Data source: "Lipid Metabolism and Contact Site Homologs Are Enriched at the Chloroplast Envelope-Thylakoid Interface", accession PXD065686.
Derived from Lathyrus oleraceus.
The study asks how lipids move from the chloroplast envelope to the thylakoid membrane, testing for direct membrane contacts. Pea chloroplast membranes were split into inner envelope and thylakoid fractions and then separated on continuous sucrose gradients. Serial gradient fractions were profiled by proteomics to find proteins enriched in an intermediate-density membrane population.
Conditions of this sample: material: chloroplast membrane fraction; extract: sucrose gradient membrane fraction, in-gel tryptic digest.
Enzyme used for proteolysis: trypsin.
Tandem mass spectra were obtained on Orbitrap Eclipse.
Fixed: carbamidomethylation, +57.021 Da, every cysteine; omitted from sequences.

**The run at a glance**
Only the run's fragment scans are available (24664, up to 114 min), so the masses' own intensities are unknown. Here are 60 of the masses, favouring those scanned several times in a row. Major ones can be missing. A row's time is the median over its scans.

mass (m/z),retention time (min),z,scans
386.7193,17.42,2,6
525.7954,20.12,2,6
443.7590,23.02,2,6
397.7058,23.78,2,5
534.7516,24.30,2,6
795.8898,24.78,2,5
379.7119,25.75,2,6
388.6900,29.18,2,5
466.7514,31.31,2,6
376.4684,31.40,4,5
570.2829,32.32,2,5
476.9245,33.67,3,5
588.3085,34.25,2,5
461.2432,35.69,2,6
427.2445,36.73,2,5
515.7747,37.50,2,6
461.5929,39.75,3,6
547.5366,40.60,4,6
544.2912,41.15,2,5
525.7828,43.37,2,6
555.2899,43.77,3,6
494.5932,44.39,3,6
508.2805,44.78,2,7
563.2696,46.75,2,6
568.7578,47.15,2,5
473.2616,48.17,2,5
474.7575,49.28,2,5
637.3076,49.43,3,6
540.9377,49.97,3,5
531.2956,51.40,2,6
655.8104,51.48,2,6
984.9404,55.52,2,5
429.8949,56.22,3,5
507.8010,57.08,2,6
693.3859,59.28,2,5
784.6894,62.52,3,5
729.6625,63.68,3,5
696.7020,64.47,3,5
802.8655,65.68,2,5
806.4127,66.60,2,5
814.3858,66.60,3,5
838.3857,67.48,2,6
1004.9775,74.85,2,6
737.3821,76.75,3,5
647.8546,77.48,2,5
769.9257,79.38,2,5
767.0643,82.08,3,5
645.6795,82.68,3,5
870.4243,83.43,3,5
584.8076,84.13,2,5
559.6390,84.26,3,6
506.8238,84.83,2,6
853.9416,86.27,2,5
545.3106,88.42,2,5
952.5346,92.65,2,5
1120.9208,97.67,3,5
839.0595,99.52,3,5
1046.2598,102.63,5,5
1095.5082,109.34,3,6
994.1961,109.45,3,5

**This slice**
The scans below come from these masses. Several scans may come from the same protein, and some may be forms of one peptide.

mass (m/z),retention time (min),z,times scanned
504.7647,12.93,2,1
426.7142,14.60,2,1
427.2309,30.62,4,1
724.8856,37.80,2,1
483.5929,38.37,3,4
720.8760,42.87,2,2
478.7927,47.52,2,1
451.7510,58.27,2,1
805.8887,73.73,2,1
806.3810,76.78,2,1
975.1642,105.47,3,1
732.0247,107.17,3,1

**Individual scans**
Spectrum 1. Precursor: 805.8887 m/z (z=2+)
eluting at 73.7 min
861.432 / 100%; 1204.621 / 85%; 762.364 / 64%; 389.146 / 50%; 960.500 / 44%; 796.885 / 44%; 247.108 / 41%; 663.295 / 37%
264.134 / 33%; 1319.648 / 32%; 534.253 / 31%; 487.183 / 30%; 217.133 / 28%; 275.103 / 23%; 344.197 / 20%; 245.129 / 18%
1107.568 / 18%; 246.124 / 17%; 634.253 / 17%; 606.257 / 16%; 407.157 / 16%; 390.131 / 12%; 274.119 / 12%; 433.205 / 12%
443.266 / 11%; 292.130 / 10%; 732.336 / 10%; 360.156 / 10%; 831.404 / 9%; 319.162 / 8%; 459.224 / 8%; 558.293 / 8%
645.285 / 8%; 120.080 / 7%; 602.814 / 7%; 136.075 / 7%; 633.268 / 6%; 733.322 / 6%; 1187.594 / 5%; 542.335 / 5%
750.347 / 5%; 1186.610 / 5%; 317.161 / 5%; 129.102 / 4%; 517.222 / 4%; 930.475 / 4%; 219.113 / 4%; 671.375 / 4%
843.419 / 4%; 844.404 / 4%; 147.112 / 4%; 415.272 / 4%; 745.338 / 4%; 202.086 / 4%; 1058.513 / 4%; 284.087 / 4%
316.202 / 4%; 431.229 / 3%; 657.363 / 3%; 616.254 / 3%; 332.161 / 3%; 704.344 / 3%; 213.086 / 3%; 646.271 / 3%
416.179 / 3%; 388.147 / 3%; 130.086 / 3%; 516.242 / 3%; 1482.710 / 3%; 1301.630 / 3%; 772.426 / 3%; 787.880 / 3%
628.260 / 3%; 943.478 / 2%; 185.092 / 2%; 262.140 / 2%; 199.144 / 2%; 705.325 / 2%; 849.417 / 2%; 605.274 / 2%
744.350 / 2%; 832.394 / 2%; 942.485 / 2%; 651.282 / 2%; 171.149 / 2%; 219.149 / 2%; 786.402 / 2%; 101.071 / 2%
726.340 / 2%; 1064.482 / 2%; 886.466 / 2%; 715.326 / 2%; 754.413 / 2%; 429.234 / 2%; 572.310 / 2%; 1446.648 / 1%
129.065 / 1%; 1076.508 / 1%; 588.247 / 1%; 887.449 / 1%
Labelled peaks: 147.112 y1, 262.140 y2, 319.162 y3, 433.205 y4, 534.253 y5, 663.295 y6, 762.364 y7, 861.432 y8, 960.500 y9, 1107.568 y10, 1204.621 y11, 602.814 y11^2+, 1319.648 y12, 1482.710 y13, 292.130 b2, 407.157 b3, 651.282 b5, 750.347 b6, 849.417 b7, 129.102 y1-18, 130.086 y1-17, 416.179 y4-17, 516.242 y5-18, 517.222 y5-17, 645.285 y6-18, 646.271 y6-17, 744.350 y7-18, 745.338 y7-17, 843.419 y8-18, 844.404 y8-17, 942.485 y9-18, 943.478 y9-17, 1186.610 y11-18, 1187.594 y11-17, 1301.630 y12-18, 274.119 b2-18, 275.103 b2-17, 389.146 b3-18, 390.131 b3-17, 487.183 b4-17, 633.268 b5-18, 634.253 b5-17, 732.336 b6-18, 733.322 b6-17, 831.404 b7-18, 832.394 b7-17, 930.475 b8-18, 1446.648 b13-18, 101.071 a1, 264.134 a2, 796.885 precursor-18^2+, 171.149 int. VV-28, 185.092 int. DP-28, 199.144 int. VV, 213.086 int. DP, 217.133 int. PF-28, 245.129 int. PF, 344.197 int. PFV, 360.156 int. DPF, 388.147 int. TNGD, 429.234 int. VVET, 443.266 int. PFVV, 459.224 int. DPFV, 542.335 int. PFVVV, 671.375 int. PFVVVE, 120.080 imm F, 136.075 imm Y
Sequences that fit: {"QYDPFVVVETNGDK": 0.99}
From: SOUL heme-binding family protein (KIW84_010657, A0A9D5BA31)

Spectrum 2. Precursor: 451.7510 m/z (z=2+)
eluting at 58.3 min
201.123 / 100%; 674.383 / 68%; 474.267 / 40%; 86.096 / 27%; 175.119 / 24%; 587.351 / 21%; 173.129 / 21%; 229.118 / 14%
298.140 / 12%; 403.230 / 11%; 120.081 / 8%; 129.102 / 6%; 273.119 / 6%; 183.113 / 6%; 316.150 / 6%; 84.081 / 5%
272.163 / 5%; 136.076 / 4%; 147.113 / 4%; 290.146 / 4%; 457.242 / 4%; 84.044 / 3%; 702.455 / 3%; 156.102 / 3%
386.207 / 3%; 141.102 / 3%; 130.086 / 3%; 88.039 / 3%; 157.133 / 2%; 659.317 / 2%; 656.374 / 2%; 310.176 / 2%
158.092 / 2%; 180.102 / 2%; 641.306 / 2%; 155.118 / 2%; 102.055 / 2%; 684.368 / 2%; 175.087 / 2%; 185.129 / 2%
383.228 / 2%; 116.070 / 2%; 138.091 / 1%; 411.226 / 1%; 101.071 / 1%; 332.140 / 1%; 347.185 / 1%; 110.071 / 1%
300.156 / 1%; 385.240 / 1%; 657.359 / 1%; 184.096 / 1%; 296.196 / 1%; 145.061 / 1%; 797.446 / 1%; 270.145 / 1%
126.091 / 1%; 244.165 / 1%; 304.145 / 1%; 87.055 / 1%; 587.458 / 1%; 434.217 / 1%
Labelled peaks: 175.119 y1, 290.146 y2, 403.230 y3, 474.267 y4, 587.351 y5, 674.383 y6, 229.118 b2, 316.150 b3, 158.092 y1-17, 273.119 y2-17, 386.207 y3-17, 457.242 y4-17, 656.374 y6-18, 657.359 y6-17, 298.140 b3-18, 411.226 b4-18, 88.039 a1, 201.123 a2, 157.133 int. LA-28, 185.129 int. LA, 272.163 int. SLA, 300.156 int. AID, 86.096 imm L/I
Sequences that fit: {"DLSLAIDR": 0.99}
From: Lipoxygenase (KIW84_020749, A0A9D4Y5V3)

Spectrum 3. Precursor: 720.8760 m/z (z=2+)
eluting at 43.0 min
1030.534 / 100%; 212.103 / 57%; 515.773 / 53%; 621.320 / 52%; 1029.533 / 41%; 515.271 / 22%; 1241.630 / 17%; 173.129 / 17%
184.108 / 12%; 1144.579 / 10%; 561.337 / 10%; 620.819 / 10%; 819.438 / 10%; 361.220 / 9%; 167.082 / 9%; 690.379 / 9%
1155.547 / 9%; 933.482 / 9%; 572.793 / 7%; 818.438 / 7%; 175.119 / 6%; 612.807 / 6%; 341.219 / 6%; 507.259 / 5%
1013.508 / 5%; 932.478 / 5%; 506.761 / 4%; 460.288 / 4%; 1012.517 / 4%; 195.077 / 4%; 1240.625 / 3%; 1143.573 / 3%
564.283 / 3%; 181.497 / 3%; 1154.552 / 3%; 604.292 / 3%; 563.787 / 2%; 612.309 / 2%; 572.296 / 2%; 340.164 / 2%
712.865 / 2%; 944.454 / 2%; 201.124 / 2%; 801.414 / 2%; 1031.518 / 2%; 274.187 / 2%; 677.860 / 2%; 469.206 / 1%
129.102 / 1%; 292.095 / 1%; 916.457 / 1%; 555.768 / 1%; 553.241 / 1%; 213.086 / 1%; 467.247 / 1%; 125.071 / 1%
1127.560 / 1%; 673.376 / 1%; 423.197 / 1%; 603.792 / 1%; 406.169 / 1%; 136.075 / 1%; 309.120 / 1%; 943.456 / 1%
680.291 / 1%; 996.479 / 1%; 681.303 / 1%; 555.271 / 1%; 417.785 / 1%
Labelled peaks: 175.119 y1, 274.187 y2, 361.220 y3, 460.288 y4, 561.337 y5, 690.379 y6, 818.438 y7, 932.478 y8, 1029.533 y9, 515.271 y9^2+, 1143.573 y10, 572.296 y10^2+, 1240.625 y11, 620.819 y11^2+, 201.124 b2, 801.414 y7-17, 506.761 y9-17^2+, 612.309 y11-17^2+, 173.129 a2, 340.164 int. PNQ, 423.197 int. PNPN, 469.206 int. PNQE, 507.259 y9-17^2+ M+1
Sequences that fit: {"SLPNPNQETVSVR": 0.99}
From: SOUL heme-binding family protein (KIW84_010657, A0A9D5BA31)

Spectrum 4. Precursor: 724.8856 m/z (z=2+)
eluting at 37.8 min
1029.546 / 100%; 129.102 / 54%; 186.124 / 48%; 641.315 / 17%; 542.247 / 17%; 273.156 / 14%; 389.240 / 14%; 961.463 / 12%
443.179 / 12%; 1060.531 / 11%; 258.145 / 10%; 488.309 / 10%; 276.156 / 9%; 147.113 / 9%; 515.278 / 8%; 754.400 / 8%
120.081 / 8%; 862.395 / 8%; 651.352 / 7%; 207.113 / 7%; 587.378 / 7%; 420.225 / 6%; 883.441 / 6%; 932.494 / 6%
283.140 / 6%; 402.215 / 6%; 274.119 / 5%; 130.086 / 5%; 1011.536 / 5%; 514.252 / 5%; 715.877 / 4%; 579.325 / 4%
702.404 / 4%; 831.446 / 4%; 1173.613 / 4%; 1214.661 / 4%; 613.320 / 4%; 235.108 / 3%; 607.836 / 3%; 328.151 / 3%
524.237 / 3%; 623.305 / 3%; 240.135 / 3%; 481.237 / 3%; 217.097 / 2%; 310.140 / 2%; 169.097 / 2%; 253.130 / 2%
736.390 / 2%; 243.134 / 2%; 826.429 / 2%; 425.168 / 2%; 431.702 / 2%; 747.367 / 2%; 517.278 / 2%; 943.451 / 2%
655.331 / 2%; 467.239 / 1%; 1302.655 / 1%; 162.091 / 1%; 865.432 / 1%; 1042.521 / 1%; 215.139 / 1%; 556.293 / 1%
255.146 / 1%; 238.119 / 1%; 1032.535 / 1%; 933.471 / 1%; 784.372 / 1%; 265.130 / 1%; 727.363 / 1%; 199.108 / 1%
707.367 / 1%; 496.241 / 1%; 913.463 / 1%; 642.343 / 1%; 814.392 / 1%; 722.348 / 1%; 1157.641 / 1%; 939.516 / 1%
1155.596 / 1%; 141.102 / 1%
Labelled peaks: 147.113 y1, 276.156 y2, 389.240 y3, 488.309 y4, 587.378 y5, 702.404 y6, 831.446 y7, 932.494 y8, 1029.546 y9, 515.278 y9^2+, 1157.641 y10, 579.325 y10^2+, 1214.661 y11, 607.836 y11^2+, 651.352 y12^2+, 235.108 b2, 420.225 b4, 517.278 b5, 747.367 b7, 862.395 b8, 431.702 b8^2+, 961.463 b9, 481.237 b9^2+, 1060.531 b10, 1173.613 b11, 1302.655 b12, 129.102 y1-18, 130.086 y1-17, 258.145 y2-18, 1011.536 y9-18, 642.343 y12-18^2+, 217.097 b2-18, 274.119 b3-18, 402.215 b4-18, 943.451 b9-18, 1042.521 b10-18, 1155.596 b11-18, 207.113 a2, 933.471 a9, 1032.535 a10, 715.877 precursor-18^2+, 186.124 int. GK, 199.108 int. PT, 215.139 int. LE-28, 243.134 int. LE, 255.146 int. SGK-18, 273.156 int. SGK, 310.140 int. PTE-18, 328.151 int. PTE, 443.179 int. PTED, 542.247 int. PTEDV, 641.315 int. PTEDVV, 120.081 imm F
Sequences that fit: {"FSGKPTEDVVLEK": 0.99}
From: SOUL heme-binding family protein (KIW84_010657, A0A9D5BA31)

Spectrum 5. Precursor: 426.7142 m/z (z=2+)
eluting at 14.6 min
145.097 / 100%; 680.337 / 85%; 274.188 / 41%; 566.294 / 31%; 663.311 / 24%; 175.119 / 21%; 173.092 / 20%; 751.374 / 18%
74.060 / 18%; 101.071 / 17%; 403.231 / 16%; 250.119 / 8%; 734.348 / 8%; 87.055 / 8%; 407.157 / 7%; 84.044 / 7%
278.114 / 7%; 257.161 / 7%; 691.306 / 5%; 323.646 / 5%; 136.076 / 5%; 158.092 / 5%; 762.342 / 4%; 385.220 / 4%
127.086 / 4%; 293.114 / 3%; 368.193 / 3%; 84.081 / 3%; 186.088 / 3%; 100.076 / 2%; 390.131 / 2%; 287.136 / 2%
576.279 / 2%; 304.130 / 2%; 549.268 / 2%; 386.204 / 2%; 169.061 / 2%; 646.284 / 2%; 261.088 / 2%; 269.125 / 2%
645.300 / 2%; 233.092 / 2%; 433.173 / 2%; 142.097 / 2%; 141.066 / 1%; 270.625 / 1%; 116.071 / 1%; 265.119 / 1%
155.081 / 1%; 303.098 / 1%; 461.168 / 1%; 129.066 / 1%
Labelled peaks: 175.119 y1, 274.188 y2, 403.231 y3, 566.294 y4, 680.337 y5, 751.374 y6, 173.092 b2, 287.136 b3, 158.092 y1-17, 257.161 y2-17, 385.220 y3-18, 386.204 y3-17, 549.268 y4-17, 663.311 y5-17, 734.348 y6-17, 155.081 b2-18, 269.125 b3-18, 433.173 b4-17, 74.060 a1, 145.097 a2, 186.088 int. AN, 250.119 int. NY-28, 265.119 int. YE-28, 278.114 int. NY, 293.114 int. YE, 407.157 int. NYE, 84.044 imm E-18, 87.055 imm N, 136.076 imm Y
Sequences that fit: {"TANYEVR": 0.99}
From: SOUL heme-binding family protein (KIW84_010657, A0A9D5BA31)

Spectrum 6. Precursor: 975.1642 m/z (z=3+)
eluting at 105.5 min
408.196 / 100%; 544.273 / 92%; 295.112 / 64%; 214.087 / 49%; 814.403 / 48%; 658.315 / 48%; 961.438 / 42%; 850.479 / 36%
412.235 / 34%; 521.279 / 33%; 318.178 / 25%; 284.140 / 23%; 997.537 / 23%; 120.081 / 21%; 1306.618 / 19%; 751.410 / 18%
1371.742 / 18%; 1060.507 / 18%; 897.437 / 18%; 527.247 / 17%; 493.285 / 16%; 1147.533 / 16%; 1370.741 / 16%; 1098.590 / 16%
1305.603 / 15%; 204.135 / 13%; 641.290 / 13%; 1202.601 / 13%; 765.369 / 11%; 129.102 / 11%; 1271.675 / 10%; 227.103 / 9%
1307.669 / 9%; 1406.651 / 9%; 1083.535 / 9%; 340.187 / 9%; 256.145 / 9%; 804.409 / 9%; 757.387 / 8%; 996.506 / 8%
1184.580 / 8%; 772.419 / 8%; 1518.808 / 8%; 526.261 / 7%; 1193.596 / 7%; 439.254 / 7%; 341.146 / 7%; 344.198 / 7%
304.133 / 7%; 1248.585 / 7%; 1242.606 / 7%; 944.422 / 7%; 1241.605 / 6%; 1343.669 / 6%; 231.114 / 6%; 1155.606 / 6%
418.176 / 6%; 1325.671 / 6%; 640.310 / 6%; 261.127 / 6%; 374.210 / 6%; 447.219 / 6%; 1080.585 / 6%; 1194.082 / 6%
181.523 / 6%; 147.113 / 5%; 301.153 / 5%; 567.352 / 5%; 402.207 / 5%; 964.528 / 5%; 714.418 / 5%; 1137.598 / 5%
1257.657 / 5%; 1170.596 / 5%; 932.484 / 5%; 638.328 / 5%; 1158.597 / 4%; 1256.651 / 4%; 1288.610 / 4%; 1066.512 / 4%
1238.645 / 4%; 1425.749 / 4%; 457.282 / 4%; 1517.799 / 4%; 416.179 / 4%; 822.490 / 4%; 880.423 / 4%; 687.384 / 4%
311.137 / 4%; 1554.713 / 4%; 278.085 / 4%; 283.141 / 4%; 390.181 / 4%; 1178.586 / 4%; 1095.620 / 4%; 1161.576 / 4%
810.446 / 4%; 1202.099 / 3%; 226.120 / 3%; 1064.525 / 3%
Labelled peaks: 147.113 y1, 204.135 y2, 318.178 y3, 447.219 y4, 544.273 y5, 658.315 y6, 757.387 y7, 814.403 y8, 961.438 y9, 1060.507 y10, 1147.533 y11, 1248.585 y12, 1305.603 y13, 1406.651 y14, 996.506 y19^2+, 1202.099 y22^2+, 295.112 b2, 408.196 b3, 521.279 b4, 804.409 b6, 1158.597 b9, 1271.675 b10, 1370.741 b11, 1517.799 b12, 932.484 b16^2+, 129.102 y1-18, 301.153 y3-17, 526.261 y5-18, 527.247 y5-17, 640.310 y6-18, 641.290 y6-17, 897.437 y9-64, 944.422 y9-17, 1083.535 y11-64, 1184.580 y12-64, 1241.605 y13-64, 1193.596 y22-17^2+, 231.114 b2-64, 344.198 b3-64, 390.181 b3-18, 457.282 b4-64, 493.285 a4, 227.103 int. PE, 256.145 int. PW-28, 261.127 int. M[+15.9949]L, 284.140 int. PW, 304.133 int. VM[+15.9949]G, 340.187 int. PEL, 341.146 int. NPE, 374.210 int. M[+15.9949]LL, 412.235 int. PWK, 418.176 int. M[+15.9949]GVN, 439.254 int. PELV, 638.328 int. PWKPE, 751.410 int. PWKPEL, 120.081 imm F, 1242.606 y13-64 M+1, 1371.742 b11 M+1
Sequences that fit: {"FM[+15.9949]LLPWKPELVFTGTSVM[+15.9949]GVNPENGK": 0.99}
From: SOUL heme-binding family protein (KIW84_010657, A0A9D5BA31)

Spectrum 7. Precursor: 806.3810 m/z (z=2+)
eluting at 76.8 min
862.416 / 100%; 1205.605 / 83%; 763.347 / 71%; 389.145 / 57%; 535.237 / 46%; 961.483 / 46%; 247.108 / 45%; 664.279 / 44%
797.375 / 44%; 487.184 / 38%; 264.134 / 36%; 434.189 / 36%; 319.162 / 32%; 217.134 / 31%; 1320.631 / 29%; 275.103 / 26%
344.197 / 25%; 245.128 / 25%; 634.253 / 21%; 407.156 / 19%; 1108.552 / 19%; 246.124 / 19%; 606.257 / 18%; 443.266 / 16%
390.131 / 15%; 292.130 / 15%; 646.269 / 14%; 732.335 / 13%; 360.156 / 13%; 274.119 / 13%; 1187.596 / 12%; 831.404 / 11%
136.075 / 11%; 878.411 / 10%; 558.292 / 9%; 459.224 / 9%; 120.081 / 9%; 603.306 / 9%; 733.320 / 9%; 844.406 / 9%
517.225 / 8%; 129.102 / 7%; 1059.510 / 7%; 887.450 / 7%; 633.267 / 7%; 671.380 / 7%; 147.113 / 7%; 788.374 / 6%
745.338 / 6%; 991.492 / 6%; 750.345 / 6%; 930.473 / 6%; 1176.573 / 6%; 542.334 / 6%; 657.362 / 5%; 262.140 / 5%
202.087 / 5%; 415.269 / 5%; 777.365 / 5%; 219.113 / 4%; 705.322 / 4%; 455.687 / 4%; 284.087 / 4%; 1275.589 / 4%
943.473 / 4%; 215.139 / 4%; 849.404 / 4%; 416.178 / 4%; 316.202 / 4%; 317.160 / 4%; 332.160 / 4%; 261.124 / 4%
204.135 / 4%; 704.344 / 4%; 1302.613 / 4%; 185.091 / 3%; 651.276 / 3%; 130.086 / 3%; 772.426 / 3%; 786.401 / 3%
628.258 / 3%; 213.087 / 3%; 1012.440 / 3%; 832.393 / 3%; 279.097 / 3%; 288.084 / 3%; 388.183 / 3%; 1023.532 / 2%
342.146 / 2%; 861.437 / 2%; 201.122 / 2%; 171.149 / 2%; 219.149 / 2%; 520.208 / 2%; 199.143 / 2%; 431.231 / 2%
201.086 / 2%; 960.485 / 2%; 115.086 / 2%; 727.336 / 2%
Relative to scan 1, the neutral mass is about 0.98 Da heavier. Shared peaks include that scan's b2, b3, b5, b6, y1, y2 and y3. Moved by the same mass: scan 1's y4 to 434.189, y5 to 535.237, y6 to 664.279, y7 to 763.347, y8 to 862.416.
Labelled peaks: 147.113 y1, 262.140 y2, 319.162 y3, 434.189 y4, 535.237 y5, 664.279 y6, 763.347 y7, 862.416 y8, 961.483 y9, 1108.552 y10, 1205.605 y11, 603.306 y11^2+, 1320.631 y12, 292.130 b2, 407.156 b3, 651.276 b5, 750.345 b6, 129.102 y1-18, 130.086 y1-17, 416.178 y4-18, 517.225 y5-18, 646.269 y6-18, 745.338 y7-18, 844.406 y8-18, 943.473 y9-18, 1187.596 y11-18, 1302.613 y12-18, 274.119 b2-18, 275.103 b2-17, 389.145 b3-18, 390.131 b3-17, 487.184 b4-17, 633.267 b5-18, 634.253 b5-17, 732.335 b6-18, 733.320 b6-17, 831.404 b7-18, 832.393 b7-17, 930.473 b8-18, 1059.510 b9-18, 1275.589 b11-18, 264.134 a2, 797.375 precursor-18^2+, 171.149 int. VV-28, 185.091 int. DP-28, 199.143 int. VV, 213.087 int. DP, 217.134 int. PF-28, 245.128 int. PF, 279.097 int. YD, 288.084 int. N[+0.9840]GD, 344.197 int. PFV, 360.156 int. DPF, 443.266 int. PFVV, 459.224 int. DPFV, 542.334 int. PFVVV, 671.380 int. PFVVVE, 120.081 imm F, 136.075 imm Y
Sequences that fit: {"QYDPFVVVETN[+0.9840]GDK": 0.99}
From: SOUL heme-binding family protein (KIW84_010657, A0A9D5BA31)

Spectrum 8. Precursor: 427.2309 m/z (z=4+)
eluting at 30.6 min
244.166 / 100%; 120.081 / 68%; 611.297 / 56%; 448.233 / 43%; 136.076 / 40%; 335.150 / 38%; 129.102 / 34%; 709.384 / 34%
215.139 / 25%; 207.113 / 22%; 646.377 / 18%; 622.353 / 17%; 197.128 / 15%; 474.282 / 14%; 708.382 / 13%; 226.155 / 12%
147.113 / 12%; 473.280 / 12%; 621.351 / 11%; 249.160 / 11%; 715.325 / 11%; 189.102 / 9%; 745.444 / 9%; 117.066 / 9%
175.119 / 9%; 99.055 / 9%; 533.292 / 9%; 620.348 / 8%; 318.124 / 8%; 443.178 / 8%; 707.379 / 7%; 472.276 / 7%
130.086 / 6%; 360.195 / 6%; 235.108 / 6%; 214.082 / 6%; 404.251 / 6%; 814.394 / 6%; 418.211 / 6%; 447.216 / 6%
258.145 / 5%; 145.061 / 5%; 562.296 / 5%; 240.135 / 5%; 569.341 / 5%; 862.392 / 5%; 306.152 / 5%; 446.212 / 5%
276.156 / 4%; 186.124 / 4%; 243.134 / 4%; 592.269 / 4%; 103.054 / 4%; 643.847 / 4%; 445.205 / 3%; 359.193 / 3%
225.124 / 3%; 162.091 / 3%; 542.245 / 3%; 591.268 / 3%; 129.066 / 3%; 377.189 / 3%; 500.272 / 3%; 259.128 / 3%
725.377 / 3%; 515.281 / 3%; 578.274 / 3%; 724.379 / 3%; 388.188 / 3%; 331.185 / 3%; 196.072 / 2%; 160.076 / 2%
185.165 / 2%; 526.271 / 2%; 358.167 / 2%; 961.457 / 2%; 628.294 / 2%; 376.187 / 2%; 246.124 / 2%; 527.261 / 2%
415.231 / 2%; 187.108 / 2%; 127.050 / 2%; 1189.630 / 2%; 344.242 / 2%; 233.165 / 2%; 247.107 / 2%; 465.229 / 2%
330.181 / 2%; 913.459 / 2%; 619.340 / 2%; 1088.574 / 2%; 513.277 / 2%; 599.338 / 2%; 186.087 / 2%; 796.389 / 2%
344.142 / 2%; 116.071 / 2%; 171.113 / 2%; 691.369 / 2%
Against scan 4, this peptide measures about 257.14 Da heavier. Recurring here: that scan's b2, b8, b9, y1 and y2. Shifted by that mass, divided by the ion's charge: scan 4's y3 to 646.377 (y5 here), y4 to 745.444 (y6 here), y7 to 1088.574 (y9 here), y8 to 1189.630 (y10 here), y9^2+ to 643.847 (y11^2+ here).
Labelled peaks: 147.113 y1, 276.156 y2, 404.251 y3, 533.292 y4, 646.377 y5, 745.444 y6, 1088.574 y9, 1189.630 y10, 643.847 y11^2+, 235.108 b2, 862.392 b8, 961.457 b9, 129.102 y1-18, 130.086 y1-17, 258.145 y2-18, 259.128 y2-17, 515.281 y4-18, 207.113 a2, 344.142 int. EDV, 443.178 int. PTED, 500.272 int. LEKE, 542.245 int. PTEDV, 120.081 imm F
Sequences that fit: {"FSGKPTEDVVLEKEK": 0.99}
From: SOUL heme-binding family protein (KIW84_010657, A0A9D5BA31)

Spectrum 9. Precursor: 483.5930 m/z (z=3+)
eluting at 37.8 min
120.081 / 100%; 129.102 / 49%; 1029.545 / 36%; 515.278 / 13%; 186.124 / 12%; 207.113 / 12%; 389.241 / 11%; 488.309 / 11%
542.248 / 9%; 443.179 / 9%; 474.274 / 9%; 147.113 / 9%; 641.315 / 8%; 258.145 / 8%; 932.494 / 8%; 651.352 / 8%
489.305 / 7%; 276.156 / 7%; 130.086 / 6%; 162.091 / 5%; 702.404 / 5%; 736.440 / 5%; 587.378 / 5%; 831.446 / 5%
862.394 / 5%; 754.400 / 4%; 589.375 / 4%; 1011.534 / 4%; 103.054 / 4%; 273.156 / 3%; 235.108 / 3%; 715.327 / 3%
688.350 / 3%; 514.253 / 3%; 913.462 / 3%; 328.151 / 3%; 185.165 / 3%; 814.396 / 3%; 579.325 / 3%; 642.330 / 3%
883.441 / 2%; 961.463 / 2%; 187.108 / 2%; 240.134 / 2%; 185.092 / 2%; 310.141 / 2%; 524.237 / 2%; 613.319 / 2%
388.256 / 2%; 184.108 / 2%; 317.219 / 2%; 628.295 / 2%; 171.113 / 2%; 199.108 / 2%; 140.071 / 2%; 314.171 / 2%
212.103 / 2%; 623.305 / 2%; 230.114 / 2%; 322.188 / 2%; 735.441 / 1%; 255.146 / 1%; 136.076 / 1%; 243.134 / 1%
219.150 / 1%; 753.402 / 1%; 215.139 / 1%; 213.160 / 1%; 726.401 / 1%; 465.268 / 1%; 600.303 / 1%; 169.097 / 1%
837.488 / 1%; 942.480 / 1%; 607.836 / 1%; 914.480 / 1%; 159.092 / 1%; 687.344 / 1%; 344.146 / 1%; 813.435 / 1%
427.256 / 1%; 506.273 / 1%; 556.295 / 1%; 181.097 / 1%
The same neutral mass as scan 4, at another charge and at about the same time. The peaks in common include scan 4's y6, y7, y8, y9, y9^2+, y10^2+, y11^2+ and y12^2+.
Labelled peaks: 147.113 y1, 276.156 y2, 389.241 y3, 488.309 y4, 587.378 y5, 702.404 y6, 831.446 y7, 932.494 y8, 1029.545 y9, 515.278 y9^2+, 579.325 y10^2+, 607.836 y11^2+, 651.352 y12^2+, 235.108 b2, 862.394 b8, 961.463 b9, 129.102 y1-18, 130.086 y1-17, 258.145 y2-18, 813.435 y7-18, 914.480 y8-18, 1011.534 y9-18, 506.273 y9-18^2+, 207.113 a2, 171.113 int. PT-28, 181.097 int. PT-18, 185.165 int. VL-28, 186.124 int. GK, 199.108 int. PT, 213.160 int. VL, 215.139 int. LE-28, 243.134 int. LE, 255.146 int. SGK-18, 273.156 int. SGK, 310.141 int. PTE-18, 314.171 int. DVV, 328.151 int. PTE, 344.146 int. EDV, 427.256 int. DVVL, 443.179 int. PTED, 542.248 int. PTEDV, 641.315 int. PTEDVV, 120.081 imm F
Sequences that fit: {"FSGKPTEDVVLEK": 0.99}
From: SOUL heme-binding family protein (KIW84_010657, A0A9D5BA31)
Probably mixed in: QTFVTAGIK, charge 2, m/z 482.78; its peaks: 230.114 b2, 317.219 y3, 388.256 y4, 489.305 y5, 735.441 y7

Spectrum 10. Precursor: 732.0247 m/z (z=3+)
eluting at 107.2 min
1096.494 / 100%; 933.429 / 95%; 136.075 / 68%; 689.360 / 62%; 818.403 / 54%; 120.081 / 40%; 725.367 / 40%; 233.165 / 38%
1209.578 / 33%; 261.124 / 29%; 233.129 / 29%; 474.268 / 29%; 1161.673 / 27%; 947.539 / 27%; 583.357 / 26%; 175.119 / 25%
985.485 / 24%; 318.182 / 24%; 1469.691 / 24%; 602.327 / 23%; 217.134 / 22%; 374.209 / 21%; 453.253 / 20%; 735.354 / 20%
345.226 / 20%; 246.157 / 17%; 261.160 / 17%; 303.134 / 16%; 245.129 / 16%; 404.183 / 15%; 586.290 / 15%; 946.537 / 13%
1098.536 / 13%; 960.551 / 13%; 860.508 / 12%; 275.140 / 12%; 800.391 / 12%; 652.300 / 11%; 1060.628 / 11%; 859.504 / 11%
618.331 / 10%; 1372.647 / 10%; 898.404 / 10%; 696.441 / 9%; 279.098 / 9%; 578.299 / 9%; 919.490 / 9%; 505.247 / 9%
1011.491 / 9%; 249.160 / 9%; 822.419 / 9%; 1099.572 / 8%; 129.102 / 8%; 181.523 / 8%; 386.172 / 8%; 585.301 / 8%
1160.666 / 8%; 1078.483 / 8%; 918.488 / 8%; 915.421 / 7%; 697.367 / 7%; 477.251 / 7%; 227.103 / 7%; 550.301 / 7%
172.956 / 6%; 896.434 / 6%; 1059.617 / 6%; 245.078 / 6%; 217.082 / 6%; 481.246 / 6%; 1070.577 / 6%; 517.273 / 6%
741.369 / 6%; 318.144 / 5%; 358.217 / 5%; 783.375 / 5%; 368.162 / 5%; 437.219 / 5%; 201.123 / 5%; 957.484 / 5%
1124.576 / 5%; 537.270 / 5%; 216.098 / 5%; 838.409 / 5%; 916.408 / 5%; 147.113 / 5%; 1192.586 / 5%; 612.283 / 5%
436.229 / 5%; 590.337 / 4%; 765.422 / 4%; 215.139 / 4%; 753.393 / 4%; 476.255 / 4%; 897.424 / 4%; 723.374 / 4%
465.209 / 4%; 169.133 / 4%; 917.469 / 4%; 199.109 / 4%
Labelled peaks: 175.119 y1, 246.157 y2, 345.226 y3, 474.268 y4, 602.327 y5, 689.360 y6, 818.403 y7, 933.429 y8, 1096.494 y9, 1209.578 y10, 1372.647 y11, 1469.691 y12, 735.354 y12^2+, 261.160 b2, 318.182 b3, 481.246 b4, 578.299 b5, 725.367 b6, 822.419 b7, 985.485 b8, 585.301 y5-17, 800.391 y7-18, 915.421 y8-18, 916.408 y8-17, 1078.483 y9-18, 233.165 a2, 453.253 a4, 550.301 a5, 957.484 a8, 216.098 int. SQ, 217.082 int. ES, 217.134 int. PF-28, 233.129 int. YP-28, 245.078 int. DE, 245.129 int. PF, 261.124 int. YP, 279.098 int. YD, 318.144 int. GYP, 368.162 int. FGY, 374.209 int. PYL, 505.247 int. YPFP, 537.270 int. PYLY, 618.331 int. PFPYL, 652.300 int. PYLYD, 120.081 imm F, 136.075 imm Y
Sequences that fit: {"LFGYPFPYLYDESQEVAR": 0.99}
From: Lipoxygenase (KIW84_020749, A0A9D4Y5V3)

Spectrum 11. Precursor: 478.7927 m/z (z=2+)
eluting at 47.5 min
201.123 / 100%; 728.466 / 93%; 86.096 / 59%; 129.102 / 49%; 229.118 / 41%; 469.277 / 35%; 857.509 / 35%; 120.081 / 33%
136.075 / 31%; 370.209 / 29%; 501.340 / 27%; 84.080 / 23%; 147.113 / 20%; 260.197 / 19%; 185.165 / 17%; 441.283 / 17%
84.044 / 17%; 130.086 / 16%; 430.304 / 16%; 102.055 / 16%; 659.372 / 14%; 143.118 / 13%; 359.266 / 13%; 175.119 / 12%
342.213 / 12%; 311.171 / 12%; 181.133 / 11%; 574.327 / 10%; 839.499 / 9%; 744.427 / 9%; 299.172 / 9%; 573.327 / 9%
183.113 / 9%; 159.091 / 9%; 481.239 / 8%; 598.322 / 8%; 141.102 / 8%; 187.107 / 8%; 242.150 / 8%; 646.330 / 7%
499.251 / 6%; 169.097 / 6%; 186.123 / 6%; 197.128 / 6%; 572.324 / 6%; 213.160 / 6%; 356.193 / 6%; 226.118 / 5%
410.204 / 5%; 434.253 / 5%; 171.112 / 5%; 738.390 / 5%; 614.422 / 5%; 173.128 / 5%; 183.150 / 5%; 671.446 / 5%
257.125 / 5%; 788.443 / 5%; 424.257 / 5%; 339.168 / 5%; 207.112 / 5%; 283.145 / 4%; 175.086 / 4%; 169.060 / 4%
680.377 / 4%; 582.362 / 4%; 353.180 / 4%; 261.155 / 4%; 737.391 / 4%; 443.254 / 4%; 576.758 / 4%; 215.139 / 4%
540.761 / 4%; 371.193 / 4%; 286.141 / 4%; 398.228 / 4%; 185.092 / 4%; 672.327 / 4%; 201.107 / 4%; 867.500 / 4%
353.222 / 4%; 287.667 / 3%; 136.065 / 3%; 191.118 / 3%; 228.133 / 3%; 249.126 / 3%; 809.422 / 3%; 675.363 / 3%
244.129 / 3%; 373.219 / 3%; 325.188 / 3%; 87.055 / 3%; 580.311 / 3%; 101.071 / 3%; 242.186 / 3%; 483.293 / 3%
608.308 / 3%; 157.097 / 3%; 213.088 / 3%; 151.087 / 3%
Labelled peaks: 147.113 y1, 260.197 y2, 359.266 y3, 430.304 y4, 501.340 y5, 614.422 y6, 671.446 y7, 728.466 y8, 857.509 y9, 229.118 b2, 286.141 b3, 598.322 b7, 129.102 y1-18, 130.086 y1-17, 242.186 y2-18, 839.499 y9-18, 580.311 b7-18, 201.123 a2, 143.118 int. GI-28, 171.112 int. GI, 185.165 int. VI-28, 213.160 int. VI, 228.133 int. GGI, 242.150 int. GIA, 299.172 int. GGIA, 84.044 imm E-18, 84.080 imm K-17, 86.096 imm L/I, 102.055 imm E
Sequences that fit: {"VEGGIAAVIK": 0.99}
From: SOUL heme-binding family protein (KIW84_010657, A0A9D5BA31)

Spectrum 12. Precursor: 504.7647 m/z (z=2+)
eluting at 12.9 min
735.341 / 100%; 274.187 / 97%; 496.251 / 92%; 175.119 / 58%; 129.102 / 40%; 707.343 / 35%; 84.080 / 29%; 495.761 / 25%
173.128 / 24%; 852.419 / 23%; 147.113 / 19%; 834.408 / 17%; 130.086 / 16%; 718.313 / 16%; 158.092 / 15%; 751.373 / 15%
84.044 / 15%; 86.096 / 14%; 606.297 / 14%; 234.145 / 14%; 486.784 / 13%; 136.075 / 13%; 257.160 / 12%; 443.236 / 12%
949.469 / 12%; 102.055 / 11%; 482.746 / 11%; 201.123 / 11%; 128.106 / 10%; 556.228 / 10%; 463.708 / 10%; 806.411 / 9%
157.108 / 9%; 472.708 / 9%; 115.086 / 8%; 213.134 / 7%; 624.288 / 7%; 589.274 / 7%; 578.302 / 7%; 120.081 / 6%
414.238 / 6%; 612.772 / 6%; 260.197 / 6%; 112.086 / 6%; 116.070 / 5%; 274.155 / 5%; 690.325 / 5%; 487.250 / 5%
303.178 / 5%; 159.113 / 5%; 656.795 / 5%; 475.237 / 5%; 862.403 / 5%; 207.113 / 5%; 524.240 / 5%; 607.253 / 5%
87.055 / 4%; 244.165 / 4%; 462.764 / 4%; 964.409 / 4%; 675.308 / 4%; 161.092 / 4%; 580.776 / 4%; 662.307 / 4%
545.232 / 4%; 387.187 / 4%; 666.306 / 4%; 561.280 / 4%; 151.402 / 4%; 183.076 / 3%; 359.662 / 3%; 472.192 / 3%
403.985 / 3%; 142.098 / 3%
Against scan 5, this peptide measures about 156.10 Da heavier. Shared peaks include scan 5's y1, y2 and y6. Shifted by that mass: that scan's b3 to 443.236 (b4 here).
Labelled peaks: 175.119 y1, 274.187 y2, 751.373 y6, 852.419 y7, 443.236 b4, 606.297 b5, 735.341 b6, 834.408 b7, 157.108 y1-18, 158.092 y1-17, 257.160 y2-17, 589.274 b5-17, 718.313 b6-17, 359.662 b6-17^2+, 578.302 a5, 707.343 a6, 806.411 a7, 495.761 precursor-18^2+, 496.251 precursor-17^2+, 84.044 imm E-18, 87.055 imm N, 102.055 imm E, 112.086 imm R-17, 136.075 imm Y
Sequences that fit: {"RTANYEVR": 0.99}
From: SOUL heme-binding family protein (KIW84_010657, A0A9D5BA31)

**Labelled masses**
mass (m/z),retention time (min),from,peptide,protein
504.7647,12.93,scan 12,RTANYEVR,SOUL heme-binding family protein (A0A9D5BA31)
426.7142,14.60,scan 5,TANYEVR,SOUL heme-binding family protein (A0A9D5BA31)
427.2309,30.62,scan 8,FSGKPTEDVVLEKEK,SOUL heme-binding family protein (A0A9D5BA31)
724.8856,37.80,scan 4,FSGKPTEDVVLEK,SOUL heme-binding family protein (A0A9D5BA31)
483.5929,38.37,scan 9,FSGKPTEDVVLEK,SOUL heme-binding family protein (A0A9D5BA31)
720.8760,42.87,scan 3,SLPNPNQETVSVR,SOUL heme-binding family protein (A0A9D5BA31)
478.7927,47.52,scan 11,VEGGIAAVIK,SOUL heme-binding family protein (A0A9D5BA31)
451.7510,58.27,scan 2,DLSLAIDR,Lipoxygenase (A0A9D4Y5V3)
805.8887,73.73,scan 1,QYDPFVVVETNGDK,SOUL heme-binding family protein (A0A9D5BA31)
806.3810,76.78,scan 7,QYDPFVVVETN[+0.9840]GDK,SOUL heme-binding family protein (A0A9D5BA31)
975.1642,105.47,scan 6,FM[+15.9949]LLPWKPELVFTGTSVM[+15.9949]GVNPENGK,SOUL heme-binding family protein (A0A9D5BA31)
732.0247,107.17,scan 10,LFGYPFPYLYDESQEVAR,Lipoxygenase (A0A9D4Y5V3)

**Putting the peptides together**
- Scans 1, 3, 4, 5, 6, 7, 8, 9, 11 and 12: 8 peptides of SOUL heme-binding family protein (KIW84_010657, A0A9D5BA31). These scans cover residues 156-181, 228-249, 305-317 and 319-343 of its 390 residues.
- Scans 2 and 10: 2 peptides of Lipoxygenase (KIW84_020749, A0A9D4Y5V3). These scans cover residues 134-151 and 196-203 of its 649 residues.